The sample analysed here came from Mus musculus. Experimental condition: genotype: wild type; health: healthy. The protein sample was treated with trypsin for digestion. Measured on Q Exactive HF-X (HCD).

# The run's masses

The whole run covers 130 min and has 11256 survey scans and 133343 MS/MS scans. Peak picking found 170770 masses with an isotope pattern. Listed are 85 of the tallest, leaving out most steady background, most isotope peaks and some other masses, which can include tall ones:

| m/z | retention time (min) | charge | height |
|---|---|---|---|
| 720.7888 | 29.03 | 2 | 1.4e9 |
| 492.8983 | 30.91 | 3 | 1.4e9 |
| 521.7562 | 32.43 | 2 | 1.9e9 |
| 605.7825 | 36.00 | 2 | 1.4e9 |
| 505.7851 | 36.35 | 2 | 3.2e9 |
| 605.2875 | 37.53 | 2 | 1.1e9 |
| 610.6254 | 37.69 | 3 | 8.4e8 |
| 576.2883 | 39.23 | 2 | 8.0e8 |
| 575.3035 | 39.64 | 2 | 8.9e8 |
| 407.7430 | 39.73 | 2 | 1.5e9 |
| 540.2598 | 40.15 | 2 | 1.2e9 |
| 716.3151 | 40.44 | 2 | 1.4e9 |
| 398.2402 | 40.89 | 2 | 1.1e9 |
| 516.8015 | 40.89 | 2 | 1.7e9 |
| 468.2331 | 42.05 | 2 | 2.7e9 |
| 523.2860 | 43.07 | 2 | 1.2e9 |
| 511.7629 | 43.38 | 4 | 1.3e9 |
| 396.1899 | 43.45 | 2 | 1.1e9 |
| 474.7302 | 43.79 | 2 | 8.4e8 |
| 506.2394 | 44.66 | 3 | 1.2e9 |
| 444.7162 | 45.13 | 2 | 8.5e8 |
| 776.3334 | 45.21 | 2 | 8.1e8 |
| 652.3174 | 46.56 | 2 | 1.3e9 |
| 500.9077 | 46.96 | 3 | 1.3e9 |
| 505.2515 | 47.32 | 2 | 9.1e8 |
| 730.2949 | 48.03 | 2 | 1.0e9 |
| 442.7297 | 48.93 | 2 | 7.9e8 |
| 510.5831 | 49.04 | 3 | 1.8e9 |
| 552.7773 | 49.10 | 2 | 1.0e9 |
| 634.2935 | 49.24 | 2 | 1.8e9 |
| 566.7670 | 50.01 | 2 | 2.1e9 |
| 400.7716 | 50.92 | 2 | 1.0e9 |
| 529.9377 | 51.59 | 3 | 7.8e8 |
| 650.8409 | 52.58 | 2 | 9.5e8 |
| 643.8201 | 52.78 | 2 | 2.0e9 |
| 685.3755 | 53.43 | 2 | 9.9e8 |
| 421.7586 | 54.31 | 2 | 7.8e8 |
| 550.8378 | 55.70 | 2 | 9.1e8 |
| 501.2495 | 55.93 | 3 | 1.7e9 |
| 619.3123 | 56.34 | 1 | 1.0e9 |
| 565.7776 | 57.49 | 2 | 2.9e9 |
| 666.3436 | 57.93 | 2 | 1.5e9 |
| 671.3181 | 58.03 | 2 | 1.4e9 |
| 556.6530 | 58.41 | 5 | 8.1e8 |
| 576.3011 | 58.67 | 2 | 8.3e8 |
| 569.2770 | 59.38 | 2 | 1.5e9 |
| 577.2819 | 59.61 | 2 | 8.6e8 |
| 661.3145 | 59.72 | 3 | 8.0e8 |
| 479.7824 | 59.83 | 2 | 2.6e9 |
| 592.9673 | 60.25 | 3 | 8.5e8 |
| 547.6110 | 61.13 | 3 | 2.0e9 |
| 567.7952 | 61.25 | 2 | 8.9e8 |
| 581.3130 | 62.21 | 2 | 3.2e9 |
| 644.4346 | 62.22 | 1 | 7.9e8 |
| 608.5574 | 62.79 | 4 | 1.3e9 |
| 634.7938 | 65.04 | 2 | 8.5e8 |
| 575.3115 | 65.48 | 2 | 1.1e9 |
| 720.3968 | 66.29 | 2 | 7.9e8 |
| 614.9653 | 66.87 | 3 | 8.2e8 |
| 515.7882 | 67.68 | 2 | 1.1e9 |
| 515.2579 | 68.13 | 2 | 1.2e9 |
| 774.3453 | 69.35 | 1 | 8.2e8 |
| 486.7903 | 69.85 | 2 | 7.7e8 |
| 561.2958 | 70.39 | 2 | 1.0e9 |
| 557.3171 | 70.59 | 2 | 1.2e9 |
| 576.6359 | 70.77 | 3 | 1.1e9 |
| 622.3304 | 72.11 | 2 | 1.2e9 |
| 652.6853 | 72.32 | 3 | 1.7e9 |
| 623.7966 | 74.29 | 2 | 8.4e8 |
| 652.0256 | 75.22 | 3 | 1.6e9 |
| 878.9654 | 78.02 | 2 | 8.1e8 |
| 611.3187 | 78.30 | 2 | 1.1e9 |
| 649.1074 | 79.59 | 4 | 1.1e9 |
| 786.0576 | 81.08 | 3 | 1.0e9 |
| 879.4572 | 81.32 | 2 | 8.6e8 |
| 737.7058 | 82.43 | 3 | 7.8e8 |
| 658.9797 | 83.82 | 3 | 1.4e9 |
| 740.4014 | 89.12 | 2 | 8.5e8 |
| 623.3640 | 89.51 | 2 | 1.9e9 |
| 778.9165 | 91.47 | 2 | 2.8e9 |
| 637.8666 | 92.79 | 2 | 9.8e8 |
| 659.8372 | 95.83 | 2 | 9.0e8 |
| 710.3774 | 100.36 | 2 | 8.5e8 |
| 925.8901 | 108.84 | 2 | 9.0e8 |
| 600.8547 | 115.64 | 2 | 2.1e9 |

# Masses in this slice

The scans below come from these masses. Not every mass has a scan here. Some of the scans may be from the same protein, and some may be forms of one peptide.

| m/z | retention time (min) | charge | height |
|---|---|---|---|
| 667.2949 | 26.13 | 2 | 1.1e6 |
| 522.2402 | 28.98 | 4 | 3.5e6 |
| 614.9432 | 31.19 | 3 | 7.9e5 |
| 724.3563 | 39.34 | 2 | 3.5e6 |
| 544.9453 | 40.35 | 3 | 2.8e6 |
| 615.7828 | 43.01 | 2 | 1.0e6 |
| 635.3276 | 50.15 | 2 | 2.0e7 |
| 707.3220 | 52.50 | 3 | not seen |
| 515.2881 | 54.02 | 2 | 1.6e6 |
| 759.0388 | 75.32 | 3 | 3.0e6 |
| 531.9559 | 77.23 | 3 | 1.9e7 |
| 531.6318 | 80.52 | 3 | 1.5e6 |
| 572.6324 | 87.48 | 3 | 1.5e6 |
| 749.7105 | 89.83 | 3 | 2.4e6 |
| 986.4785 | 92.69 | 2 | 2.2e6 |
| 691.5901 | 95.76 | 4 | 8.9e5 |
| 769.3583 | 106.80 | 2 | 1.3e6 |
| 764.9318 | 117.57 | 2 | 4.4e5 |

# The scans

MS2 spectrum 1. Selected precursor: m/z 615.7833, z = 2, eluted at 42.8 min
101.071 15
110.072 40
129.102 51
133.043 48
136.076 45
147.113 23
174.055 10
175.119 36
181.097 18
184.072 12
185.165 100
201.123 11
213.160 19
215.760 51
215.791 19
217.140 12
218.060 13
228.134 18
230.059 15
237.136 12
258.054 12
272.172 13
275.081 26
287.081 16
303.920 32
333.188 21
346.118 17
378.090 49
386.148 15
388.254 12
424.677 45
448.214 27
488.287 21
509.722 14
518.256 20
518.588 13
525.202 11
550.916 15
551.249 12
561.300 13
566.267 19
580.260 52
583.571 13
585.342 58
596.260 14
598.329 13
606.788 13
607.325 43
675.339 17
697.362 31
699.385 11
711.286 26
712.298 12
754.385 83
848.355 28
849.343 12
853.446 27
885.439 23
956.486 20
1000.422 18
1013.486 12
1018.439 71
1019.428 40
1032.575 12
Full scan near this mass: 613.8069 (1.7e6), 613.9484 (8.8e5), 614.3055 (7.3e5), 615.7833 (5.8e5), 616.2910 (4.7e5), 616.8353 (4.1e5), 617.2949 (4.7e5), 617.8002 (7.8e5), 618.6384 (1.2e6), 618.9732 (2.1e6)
Labelled peaks: 129.102 y1-H2O, 133.043 a1, 147.113 y1, 258.054 b2-NH3, 275.081 b2, 346.118 b3, 488.287 y4, 585.342 y5, 699.385 y6, 885.439 y8, 956.486 y9
Top candidate: C(+57.02)NADANPPPFK [99%]

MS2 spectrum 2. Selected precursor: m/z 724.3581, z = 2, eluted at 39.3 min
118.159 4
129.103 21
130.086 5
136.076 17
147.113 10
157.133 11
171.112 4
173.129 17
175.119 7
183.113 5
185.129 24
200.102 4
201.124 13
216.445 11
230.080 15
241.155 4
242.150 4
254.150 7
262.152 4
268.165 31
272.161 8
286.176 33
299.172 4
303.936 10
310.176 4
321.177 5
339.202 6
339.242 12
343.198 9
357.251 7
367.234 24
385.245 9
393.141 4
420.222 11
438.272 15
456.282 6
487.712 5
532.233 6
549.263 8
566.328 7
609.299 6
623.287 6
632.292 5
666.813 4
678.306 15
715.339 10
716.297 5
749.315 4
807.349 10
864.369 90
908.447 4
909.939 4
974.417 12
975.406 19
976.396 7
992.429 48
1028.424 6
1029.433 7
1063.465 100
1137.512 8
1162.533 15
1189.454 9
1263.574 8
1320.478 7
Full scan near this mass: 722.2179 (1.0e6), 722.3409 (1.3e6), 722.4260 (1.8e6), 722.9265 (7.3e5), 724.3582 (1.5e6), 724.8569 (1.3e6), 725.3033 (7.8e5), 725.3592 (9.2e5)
Labelled peaks: 157.133 a2, 171.112 int. VA, 173.129 int. TV-CO, 175.119 y1, 183.113 int. TV-H2O, 185.129 b2, 200.102 int. AQ, 201.124 int. TV, 254.150 int. ATV-H2O, 262.152 y2, 268.165 b3-H2O, 272.161 int. ATV, 286.176 b3, 299.172 int. VAQ, 343.198 int. ATVA, 357.251 a4, 367.234 b4-H2O, 385.245 b4, 420.222 y4, 438.272 b5-H2O, 456.282 b5, 487.712 y9-H2O^2, 532.233 y10^2, 549.263 y5, 566.328 b6-H2O, 623.287 y12-H2O^2, 632.292 y12^2, 678.306 y6, 807.349 y7, 864.369 y8, 974.417 y9-H2O, 975.406 y9-NH3, 992.429 y9, 1063.465 y10, 1162.533 y11, 1263.574 y12
Top candidate: LATVAQGEEESASR [99%]

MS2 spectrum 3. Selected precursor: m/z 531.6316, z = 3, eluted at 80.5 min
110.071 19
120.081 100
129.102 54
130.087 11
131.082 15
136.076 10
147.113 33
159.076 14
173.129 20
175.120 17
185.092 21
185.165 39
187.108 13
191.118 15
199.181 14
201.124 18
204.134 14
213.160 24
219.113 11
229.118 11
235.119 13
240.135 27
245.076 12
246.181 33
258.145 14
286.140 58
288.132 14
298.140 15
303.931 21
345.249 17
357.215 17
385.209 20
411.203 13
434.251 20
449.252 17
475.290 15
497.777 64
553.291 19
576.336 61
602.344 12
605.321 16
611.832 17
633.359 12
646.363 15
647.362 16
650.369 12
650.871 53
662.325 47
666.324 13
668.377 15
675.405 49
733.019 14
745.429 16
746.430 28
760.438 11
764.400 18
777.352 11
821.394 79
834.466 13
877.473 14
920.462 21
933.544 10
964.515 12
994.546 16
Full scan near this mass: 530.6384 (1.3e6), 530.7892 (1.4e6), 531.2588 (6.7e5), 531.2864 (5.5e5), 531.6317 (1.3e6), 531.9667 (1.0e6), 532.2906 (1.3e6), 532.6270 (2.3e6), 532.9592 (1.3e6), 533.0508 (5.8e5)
Labelled peaks: 110.071 imm H, 129.102 y1-H2O, 130.087 y1-NH3, 147.113 y1, 187.108 y2-NH3, 204.134 y2, 240.135 b3-H2O, 258.145 b3, 449.252 y8^2, 497.777 y9^2, 553.291 y10-H2O^2, 602.344 b12^2, 611.832 y11^2, 668.377 y12^2, 760.438 y7, 994.546 y9
Top candidate: GSIIVEPHVTAVWGK [99%]

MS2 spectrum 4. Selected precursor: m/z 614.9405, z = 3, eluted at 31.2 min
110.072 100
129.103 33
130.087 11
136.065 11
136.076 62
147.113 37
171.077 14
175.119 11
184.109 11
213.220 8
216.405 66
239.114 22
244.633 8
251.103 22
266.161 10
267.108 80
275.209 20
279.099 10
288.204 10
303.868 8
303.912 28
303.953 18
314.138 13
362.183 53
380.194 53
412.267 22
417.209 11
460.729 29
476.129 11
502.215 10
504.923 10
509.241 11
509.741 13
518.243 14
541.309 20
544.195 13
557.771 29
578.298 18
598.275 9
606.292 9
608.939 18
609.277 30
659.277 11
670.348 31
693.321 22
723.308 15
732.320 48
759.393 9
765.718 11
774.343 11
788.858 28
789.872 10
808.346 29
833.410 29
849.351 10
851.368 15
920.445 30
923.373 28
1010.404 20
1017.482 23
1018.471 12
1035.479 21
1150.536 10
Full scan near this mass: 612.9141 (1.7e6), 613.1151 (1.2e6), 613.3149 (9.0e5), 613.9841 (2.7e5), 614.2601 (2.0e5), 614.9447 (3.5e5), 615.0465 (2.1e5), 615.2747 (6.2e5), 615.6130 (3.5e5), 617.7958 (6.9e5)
Labelled peaks: 110.072 imm H, 129.103 y1-H2O, 130.087 y1-NH3, 136.076 imm Y, 147.113 y1, 239.114 a2, 251.103 int. SY, 266.161 int. HK, 267.108 b2, 275.209 y2, 362.183 b3-H2O, 380.194 b3, 412.267 y3, 417.209 y6^2, 460.729 y7^2, 509.241 y8-H2O^2, 509.741 y8-H2O^2 iso1, 518.243 y8^2, 541.309 y4, 578.298 b5, 608.939 precursor-H2O^3, 609.277 precursor-NH3^3, 670.348 y5, 693.321 b6, 723.308 y12-H2O^2, 732.320 y12^2, 788.858 y13^2, 808.346 b7, 833.410 y6, 920.445 y7, 923.373 b8, 1010.404 b9, 1035.479 y8
Top candidate: HELPTDDDSYEEHKK [90%]

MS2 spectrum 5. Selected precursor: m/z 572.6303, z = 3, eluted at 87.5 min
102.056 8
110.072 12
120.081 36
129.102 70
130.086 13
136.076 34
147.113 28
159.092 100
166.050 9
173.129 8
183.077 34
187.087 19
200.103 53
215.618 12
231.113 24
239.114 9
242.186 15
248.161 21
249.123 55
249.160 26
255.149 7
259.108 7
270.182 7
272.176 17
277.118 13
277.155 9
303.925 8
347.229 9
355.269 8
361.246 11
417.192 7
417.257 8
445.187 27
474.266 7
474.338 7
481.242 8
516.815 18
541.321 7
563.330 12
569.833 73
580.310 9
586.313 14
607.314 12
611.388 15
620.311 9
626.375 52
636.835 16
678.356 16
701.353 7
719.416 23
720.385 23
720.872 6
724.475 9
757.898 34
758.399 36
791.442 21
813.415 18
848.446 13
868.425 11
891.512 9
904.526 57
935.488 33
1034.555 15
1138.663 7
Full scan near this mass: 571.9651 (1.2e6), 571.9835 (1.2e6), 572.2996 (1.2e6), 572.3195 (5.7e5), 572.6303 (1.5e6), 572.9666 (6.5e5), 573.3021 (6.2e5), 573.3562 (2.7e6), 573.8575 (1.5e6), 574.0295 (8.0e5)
Labelled peaks: 129.102 y1-H2O, 130.086 y1-NH3, 136.076 imm Y, 147.113 y1, 249.160 a2, 277.155 b2, 417.257 y4, 620.311 y11^2, 848.446 y8
Top candidate: LYTVDYLSNMVGGRK [90%]
Another precursor seems to contribute: EFWLGNDKIHLLTK, charge 3, m/z 571.99; its peaks: 248.161 y2, 277.118 b2, 361.246 y3, 611.388 y5, 724.475 y6, 1138.663 y10

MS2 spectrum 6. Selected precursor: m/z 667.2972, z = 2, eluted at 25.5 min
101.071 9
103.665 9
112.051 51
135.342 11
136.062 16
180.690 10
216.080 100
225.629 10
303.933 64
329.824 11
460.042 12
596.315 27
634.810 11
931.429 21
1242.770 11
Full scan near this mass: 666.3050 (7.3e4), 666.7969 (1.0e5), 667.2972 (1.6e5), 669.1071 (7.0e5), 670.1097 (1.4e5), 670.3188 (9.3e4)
Labelled peaks: 596.315 y5
Top candidate: SVEC(+57.02)FDPHTNK [60%]

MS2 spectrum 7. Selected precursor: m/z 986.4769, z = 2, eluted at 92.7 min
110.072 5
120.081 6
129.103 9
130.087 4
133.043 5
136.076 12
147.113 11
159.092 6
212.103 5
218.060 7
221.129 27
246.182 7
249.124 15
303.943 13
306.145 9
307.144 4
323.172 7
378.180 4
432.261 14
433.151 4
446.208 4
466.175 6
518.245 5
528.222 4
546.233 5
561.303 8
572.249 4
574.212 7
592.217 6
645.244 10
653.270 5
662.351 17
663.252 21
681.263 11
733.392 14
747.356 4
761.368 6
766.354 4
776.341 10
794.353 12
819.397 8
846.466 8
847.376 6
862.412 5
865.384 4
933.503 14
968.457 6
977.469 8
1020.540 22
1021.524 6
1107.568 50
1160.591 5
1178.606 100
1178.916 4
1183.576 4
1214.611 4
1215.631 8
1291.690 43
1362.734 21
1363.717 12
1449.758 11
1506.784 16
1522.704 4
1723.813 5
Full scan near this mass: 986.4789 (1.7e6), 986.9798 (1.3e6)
Labelled peaks: 120.081 imm F, 129.103 y1-H2O, 130.087 y1-NH3, 133.043 imm C(cam), 147.113 y1, 159.092 imm W, 218.060 int. GC(+57.02), 221.129 a2, 246.182 y2, 249.124 b2, 306.145 b3, 432.261 y3, 466.175 b4, 561.303 y4, 592.217 b6-H2O, 653.270 a7, 662.351 y5, 663.252 b7-H2O, 681.263 b7, 733.392 y6, 766.354 a8, 776.341 b8-H2O, 794.353 b8, 846.466 y7, 847.376 b9-H2O, 862.412 y17^2, 865.384 b9, 933.503 y8, 977.469 precursor-H2O^2, 1020.540 y9, 1107.568 y10, 1160.591 y11-H2O, 1178.606 y11, 1291.690 y12, 1362.734 y13, 1449.758 y14, 1506.784 y15, 1522.704 b16-H2O, 1723.813 y17
Top candidate: TFGC(+57.02)GSAIASSSLATEWVK [99%]

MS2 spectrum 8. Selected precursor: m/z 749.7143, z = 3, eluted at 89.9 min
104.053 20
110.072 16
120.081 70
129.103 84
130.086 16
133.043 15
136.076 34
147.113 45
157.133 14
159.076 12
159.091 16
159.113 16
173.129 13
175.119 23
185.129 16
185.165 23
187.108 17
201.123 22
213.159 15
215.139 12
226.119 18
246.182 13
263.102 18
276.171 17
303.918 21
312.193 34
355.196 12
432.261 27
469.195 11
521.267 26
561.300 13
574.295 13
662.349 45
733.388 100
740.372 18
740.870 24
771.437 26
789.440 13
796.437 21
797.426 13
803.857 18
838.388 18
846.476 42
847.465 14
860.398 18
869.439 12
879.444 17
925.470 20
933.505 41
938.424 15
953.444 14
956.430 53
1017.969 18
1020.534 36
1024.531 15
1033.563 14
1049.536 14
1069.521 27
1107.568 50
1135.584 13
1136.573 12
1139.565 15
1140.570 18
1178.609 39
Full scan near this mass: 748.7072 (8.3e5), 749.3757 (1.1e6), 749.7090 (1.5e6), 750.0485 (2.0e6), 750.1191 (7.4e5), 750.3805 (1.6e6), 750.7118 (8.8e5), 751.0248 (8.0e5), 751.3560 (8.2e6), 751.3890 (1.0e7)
Relative to scan 7, the neutral mass is about 275.18 Da heavier. Shared peaks include that scan's y4, y5, y6, y7, y8, y9, y10 and y11. Moved by the same mass: that scan's b7 to 956.430 (b9 here), b8 to 1069.521 (b10 here).
Labelled peaks: 120.081 imm F, 129.103 y1-H2O, 130.086 y1-NH3, 133.043 imm C(cam), 147.113 y1, 157.133 int. AI-CO, 159.076 int. SA, 159.091 imm W, 173.129 int. SL-CO, 185.129 int. AI, 201.123 int. SL, 246.182 y2, 276.171 b2, 432.261 y3, 561.300 y4, 662.349 y5, 733.388 y6, 846.476 y7, 933.505 y8, 938.424 b9-H2O, 956.430 b9, 1020.534 y9, 1069.521 b10, 1107.568 y10, 1178.609 y11
Top candidate: FKTFGC(+57.02)GSAIASSSLATEWVK [90%]

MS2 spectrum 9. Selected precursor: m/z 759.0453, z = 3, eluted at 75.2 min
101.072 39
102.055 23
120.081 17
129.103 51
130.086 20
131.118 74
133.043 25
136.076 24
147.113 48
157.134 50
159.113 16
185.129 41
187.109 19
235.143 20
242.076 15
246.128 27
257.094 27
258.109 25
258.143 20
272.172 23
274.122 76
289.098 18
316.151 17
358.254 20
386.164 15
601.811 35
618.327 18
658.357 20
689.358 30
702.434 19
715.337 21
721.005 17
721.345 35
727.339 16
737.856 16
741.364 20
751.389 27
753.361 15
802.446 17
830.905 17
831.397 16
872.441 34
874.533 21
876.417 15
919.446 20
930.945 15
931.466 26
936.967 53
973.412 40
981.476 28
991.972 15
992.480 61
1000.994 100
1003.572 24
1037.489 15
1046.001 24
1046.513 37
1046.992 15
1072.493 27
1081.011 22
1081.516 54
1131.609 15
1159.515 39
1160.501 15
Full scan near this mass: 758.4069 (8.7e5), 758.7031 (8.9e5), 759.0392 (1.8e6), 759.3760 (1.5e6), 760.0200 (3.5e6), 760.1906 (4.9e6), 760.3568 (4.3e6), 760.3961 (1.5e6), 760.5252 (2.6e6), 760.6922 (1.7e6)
Labelled peaks: 102.055 imm E, 120.081 imm F, 129.103 y1-H2O, 130.086 y1-NH3, 147.113 y1, 157.134 a2, 185.129 b2, 258.143 y2-H2O, 715.337 b12^2, 721.345 y18^3, 737.856 y12^2, 753.361 precursor-NH3^3, 830.905 y13^2, 930.945 y15^2, 981.476 y16^2, 991.972 b17-NH3^2, 1037.489 y17-NH3^2, 1046.001 y17^2, 1081.516 y18^2
Top candidate: LAETSLWHNEFTKEELAEK [90%]; else LC(+57.02)QENQWLRDELANTQQK picked at isotope +1 [5%]
More than one sequence is compatible with the scan.

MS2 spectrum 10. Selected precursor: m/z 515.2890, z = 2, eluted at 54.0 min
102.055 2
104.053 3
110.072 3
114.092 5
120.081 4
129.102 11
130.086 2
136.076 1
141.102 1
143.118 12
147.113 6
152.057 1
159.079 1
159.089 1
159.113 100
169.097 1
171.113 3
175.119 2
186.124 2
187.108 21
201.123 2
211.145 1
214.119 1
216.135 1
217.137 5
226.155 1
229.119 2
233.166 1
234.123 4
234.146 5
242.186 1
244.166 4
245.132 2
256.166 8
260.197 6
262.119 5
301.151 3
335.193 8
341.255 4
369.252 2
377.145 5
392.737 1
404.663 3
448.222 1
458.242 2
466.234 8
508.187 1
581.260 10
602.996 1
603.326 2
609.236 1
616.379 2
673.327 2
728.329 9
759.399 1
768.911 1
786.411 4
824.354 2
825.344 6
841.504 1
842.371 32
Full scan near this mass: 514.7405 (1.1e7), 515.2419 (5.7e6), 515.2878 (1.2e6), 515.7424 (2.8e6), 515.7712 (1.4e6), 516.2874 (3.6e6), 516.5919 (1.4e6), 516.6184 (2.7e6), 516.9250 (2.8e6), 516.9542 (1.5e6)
Labelled peaks: 175.119 y1, 392.737 y8^2, 616.379 y6, 841.504 y9
Top candidate: TSGPASGLALR [80%]

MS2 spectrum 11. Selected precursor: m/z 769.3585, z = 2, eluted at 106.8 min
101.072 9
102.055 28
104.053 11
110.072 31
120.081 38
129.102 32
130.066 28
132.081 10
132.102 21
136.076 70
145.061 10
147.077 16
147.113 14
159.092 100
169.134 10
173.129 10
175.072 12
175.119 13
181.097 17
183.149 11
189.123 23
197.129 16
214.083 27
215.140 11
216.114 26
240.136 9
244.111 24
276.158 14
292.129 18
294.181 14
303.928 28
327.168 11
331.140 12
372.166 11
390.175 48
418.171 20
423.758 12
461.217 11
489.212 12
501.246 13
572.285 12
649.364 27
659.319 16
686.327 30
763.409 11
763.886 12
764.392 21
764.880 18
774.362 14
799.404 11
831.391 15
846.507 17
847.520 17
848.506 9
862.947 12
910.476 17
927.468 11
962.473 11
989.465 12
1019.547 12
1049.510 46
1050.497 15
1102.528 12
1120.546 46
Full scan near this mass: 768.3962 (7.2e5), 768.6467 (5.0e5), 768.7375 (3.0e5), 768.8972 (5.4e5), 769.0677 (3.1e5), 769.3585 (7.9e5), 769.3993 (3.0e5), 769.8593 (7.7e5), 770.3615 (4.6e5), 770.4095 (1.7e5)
Labelled peaks: 110.072 imm H, 132.102 y1, 136.076 imm Y, 145.061 int. SG, 147.077 a2, 159.092 imm W, 175.072 b2, 189.123 y2, 214.083 b3-H2O, 276.158 y3, 331.140 int. SGW, 390.175 a4, 418.171 b4, 461.217 a5, 489.212 b5, 501.246 int. SYLH, 686.327 y6, 799.404 y7, 962.473 y8, 989.465 b9, 1049.510 y9, 1102.528 y10-H2O, 1120.546 y10
Top candidate: SSGWASYLHSWSGL [99%]

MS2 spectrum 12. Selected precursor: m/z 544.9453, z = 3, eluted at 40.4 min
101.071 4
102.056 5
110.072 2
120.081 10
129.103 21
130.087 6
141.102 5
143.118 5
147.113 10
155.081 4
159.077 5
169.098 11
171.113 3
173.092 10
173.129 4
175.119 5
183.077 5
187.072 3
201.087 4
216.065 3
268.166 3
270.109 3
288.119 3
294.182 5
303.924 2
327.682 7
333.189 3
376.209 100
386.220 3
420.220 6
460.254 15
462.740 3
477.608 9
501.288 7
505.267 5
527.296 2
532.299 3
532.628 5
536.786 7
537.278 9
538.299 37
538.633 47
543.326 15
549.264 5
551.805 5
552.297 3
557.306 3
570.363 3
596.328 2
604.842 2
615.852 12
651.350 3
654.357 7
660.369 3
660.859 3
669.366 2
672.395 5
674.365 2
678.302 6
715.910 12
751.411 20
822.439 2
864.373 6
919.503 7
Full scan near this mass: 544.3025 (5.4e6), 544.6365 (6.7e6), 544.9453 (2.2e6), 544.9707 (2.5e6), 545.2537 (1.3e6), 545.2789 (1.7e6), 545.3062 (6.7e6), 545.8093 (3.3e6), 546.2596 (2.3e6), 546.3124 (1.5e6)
Relative to scan 2, the neutral mass is about 185.11 Da heavier. Shared peaks include that scan's y1, y4, y5, y6 and y8. Moved by the same mass: scan 2's b4 to 570.363 (b6 here).
Labelled peaks: 101.071 imm Q, 102.056 imm E, 141.102 b3-H2O^2, 169.098 b2-NH3, 175.119 y1, 333.189 y3, 420.220 y4, 549.264 y5, 570.363 b6, 678.302 y6, 864.373 y8
Top candidate: GKLATVAQGEEESASR [90%]

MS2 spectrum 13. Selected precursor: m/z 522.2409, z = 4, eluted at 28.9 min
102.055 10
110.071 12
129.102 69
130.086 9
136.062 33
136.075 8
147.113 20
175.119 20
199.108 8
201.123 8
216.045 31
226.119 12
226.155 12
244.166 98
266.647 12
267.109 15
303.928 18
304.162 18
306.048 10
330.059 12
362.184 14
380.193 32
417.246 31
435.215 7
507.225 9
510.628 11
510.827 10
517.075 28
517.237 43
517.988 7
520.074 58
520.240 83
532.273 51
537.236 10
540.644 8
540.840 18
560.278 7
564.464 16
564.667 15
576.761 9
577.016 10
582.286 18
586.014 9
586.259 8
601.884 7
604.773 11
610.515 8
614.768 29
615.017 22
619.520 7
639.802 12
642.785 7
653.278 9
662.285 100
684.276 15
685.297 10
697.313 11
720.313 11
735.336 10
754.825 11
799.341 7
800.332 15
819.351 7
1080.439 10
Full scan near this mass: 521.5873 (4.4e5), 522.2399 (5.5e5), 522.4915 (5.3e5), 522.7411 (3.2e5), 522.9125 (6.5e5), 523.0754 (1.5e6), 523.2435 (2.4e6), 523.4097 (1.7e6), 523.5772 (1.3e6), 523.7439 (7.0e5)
Against scan 4, the neutral mass is about 243.13 Da heavier. The peaks in common include scan 4's b2, b3 and y1. Shifted by that mass, divided by the ion's charge: that scan's y7^2 to 582.286 (y9^2 here), y8^2 to 639.802 (y10^2 here).
Labelled peaks: 102.055 imm E, 110.071 imm H, 129.102 y1-H2O, 130.086 y1-NH3, 136.075 imm Y, 147.113 y1, 267.109 b2, 362.184 b3-H2O, 380.193 b3, 517.988 precursor-NH3^4, 537.236 y13^3, 560.278 b5-H2O, 582.286 y9^2, 639.802 y10^2, 697.313 y11^2, 754.825 y12^2
Top candidate: HELPTDDDSYEEHKKDK [90%]

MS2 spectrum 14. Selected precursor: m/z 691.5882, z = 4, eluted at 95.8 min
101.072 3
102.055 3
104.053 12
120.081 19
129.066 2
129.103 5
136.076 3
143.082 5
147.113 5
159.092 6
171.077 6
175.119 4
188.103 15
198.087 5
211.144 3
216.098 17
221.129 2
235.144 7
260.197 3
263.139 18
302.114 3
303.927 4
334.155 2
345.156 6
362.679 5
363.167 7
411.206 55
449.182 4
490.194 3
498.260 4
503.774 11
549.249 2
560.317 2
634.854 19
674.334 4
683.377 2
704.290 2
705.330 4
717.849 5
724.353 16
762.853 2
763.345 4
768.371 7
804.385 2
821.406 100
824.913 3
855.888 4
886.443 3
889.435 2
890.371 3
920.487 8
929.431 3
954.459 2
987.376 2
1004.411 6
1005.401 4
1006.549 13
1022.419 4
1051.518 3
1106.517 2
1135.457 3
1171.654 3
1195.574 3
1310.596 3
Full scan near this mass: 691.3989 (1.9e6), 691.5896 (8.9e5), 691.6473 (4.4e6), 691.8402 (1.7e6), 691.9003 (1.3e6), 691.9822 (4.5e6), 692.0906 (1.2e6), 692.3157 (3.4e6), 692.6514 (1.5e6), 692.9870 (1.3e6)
Labelled peaks: 101.072 imm Q, 102.055 a1, 129.103 y1-H2O, 136.076 imm Y, 147.113 y1, 674.334 y11^2, 705.330 y5, 717.849 y12^2, 768.371 y13^2, 824.913 y14^2, 889.435 y15^2, 1106.517 y9
Top candidate: EKQETLQEEITSLQSSVQHYEEK [90%]
Another precursor seems to contribute: NTFWDVDGSMVPPEWHR, charge 3, m/z 691.65; its peaks: 175.119 y1, 216.098 b2, 363.167 b3, 498.260 y3, 549.249 b4, 724.353 y5, 763.345 b6, 821.406 y6, 1022.419 b9, 1051.518 y8, 1195.574 y10, 1310.596 y11

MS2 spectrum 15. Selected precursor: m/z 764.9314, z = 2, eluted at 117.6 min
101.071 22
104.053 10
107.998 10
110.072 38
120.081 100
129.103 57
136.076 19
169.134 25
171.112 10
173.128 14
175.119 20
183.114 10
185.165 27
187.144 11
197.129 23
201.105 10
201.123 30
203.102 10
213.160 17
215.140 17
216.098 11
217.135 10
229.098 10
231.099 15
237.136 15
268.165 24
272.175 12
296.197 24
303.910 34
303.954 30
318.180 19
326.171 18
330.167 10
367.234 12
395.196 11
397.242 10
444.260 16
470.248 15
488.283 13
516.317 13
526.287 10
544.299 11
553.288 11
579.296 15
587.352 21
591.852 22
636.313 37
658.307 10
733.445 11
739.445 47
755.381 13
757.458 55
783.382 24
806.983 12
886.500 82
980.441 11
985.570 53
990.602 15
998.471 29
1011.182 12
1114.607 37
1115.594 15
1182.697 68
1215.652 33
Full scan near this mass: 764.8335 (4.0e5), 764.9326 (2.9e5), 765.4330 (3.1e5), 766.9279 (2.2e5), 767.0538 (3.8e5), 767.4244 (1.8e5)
Labelled peaks: 173.128 a2, 175.119 y1, 183.114 b2-H2O, 201.123 b2, 296.197 b3-H2O, 330.167 int. TEV, 397.242 b4-H2O, 516.317 y4, 526.287 b5-H2O, 544.299 b5, 587.352 y5, 739.445 y7-H2O, 757.458 y7, 886.500 y8, 985.570 y9, 1114.607 y10, 1215.652 y11
Top candidate: LSLTEVEGLADLIR [99%]

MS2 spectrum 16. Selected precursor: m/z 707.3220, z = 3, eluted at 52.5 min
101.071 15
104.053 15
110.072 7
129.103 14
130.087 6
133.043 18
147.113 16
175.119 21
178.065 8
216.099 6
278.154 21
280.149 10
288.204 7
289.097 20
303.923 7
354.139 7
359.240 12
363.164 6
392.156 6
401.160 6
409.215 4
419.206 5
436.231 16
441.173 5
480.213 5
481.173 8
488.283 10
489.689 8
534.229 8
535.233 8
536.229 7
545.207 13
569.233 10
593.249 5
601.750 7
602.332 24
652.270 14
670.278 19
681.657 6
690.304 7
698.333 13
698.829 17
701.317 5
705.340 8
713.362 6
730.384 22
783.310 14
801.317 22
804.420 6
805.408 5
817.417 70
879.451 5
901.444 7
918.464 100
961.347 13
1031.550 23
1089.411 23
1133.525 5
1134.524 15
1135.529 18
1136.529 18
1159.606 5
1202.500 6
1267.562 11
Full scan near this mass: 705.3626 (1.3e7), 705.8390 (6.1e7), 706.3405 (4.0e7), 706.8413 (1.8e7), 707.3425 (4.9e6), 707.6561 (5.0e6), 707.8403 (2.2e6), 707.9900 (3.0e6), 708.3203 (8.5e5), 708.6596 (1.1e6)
Labelled peaks: 101.071 imm Q, 104.053 imm M, 110.072 imm H, 133.043 imm C(cam), 175.119 y1, 216.099 int. SQ, 288.204 y2, 289.097 int. C(+57.02)Q, 354.139 b3, 359.240 y3, 392.156 b7-H2O^2, 401.160 b7^2, 409.215 y7^2, 441.173 b4, 481.173 b8^2, 488.283 y4, 545.207 b9^2, 569.233 b5, 601.750 b10^2, 602.332 y5, 652.270 b11^2, 670.278 b6, 701.317 precursor-H2O^3, 713.362 y6-NH3, 730.384 y6, 783.310 b7-H2O, 801.317 b7, 817.417 y7, 901.444 y8-NH3, 918.464 y8, 961.347 b8, 1031.550 y9, 1089.411 b9, 1159.606 y10, 1202.500 b10
Top candidate: SEHSQTMC(+57.02)QLTSQNEALR [99%]
Another precursor seems to contribute: RFDDAVVQSDMK, charge 2, m/z 705.84; its peaks: 147.113 y1, 278.154 y2, 419.206 b3, 480.213 y4, 534.229 b4, 1133.525 b10

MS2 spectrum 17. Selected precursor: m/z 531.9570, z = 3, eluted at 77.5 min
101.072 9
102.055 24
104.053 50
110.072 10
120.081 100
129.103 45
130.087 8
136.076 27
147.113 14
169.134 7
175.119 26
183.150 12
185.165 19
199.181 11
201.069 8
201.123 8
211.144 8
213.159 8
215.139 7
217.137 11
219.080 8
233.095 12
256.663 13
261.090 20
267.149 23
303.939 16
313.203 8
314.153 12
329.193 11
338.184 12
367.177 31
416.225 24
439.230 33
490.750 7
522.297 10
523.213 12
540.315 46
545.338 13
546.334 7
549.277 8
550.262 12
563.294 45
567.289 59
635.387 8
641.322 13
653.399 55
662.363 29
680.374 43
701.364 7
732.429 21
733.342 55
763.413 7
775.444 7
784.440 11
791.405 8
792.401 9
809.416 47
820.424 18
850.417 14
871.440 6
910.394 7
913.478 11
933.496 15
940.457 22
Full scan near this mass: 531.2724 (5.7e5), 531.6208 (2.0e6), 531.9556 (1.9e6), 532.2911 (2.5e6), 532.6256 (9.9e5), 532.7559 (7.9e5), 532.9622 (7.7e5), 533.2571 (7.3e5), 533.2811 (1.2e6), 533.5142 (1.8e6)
Labelled peaks: 101.072 imm Q, 102.055 imm E, 104.053 imm M, 136.076 imm Y, 175.119 y1, 183.150 int. PI-CO, 211.144 int. PI, 233.095 int. ME-CO, 261.090 int. ME, 338.184 y2, 439.230 y3, 540.315 b6, 549.277 y4-H2O, 550.262 y4-NH3, 567.289 y4, 635.387 b7-H2O, 653.399 b7, 662.363 y5-H2O, 680.374 y5, 701.364 b13-NH3^2, 784.440 b8, 791.405 y6-H2O, 809.416 y6, 913.478 b9, 940.457 y7
Top candidate: SGKGPILMELQTYR picked at isotope +1 [90%]

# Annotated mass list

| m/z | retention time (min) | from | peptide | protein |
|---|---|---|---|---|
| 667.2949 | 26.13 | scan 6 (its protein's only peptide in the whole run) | SVEC(+57.02)FDPHTNK (uncertain) | Klhl5, if the peptide is right (rests on one peptide) |
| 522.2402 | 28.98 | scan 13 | HELPTDDDSYEEHKKDK | Rnf181 |
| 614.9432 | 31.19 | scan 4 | HELPTDDDSYEEHKK | Rnf181 |
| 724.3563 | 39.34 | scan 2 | LATVAQGEEESASR | Gcc2 |
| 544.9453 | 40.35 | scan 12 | GKLATVAQGEEESASR | Gcc2 |
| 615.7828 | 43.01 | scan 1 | C(+57.02)NADANPPPFK | Nectin3 |
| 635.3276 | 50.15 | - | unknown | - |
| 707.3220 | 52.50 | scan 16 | SEHSQTMC(+57.02)QLTSQNEALR | Gcc2 |
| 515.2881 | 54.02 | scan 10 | TSGPASGLALR (uncertain) | Gtpbp3, if the peptide is right |
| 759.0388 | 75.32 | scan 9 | LAETSLWHNEFTKEELAEK | Gcc2 |
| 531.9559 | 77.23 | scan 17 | SGKGPILMELQTYR picked at isotope +1 | Pdha1 |
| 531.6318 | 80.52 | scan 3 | GSIIVEPHVTAVWGK | Nectin3 |
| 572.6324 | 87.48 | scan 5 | LYTVDYLSNMVGGRK | Blmh |
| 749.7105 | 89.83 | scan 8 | FKTFGC(+57.02)GSAIASSSLATEWVK | Iscu |
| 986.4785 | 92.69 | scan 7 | TFGC(+57.02)GSAIASSSLATEWVK | Iscu |
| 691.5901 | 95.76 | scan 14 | EKQETLQEEITSLQSSVQHYEEK | Gcc2 |
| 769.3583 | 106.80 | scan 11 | SSGWASYLHSWSGL | Gcc2 |
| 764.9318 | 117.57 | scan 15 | LSLTEVEGLADLIR | Gtpbp3 |

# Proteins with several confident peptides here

- Scans 1 and 3: 2 peptides of Nectin-3 (Nectin3, Q9JLB9). These scans cover residues 58-72 and 291-301 of its 549 residues.
- Scans 2, 9, 11, 12, 14 and 16: 6 peptides of GRIP and coiled-coil domain-containing protein 2 (Gcc2, Q8CHG3). These scans cover residues 1187-1209, 1415-1432, 1542-1560 and 1650-1679 of its 1680 residues.
- Scans 4 and 13: 2 peptides of E3 ubiquitin-protein ligase RNF181 (Rnf181, Q9CY62). These scans cover residues 130-146 of its 165 residues.
- Scans 7 and 8: 2 peptides of Iron-sulfur cluster assembly enzyme ISCU (Iscu, Q9D7P6). These scans cover residues 91-111 of its 168 residues.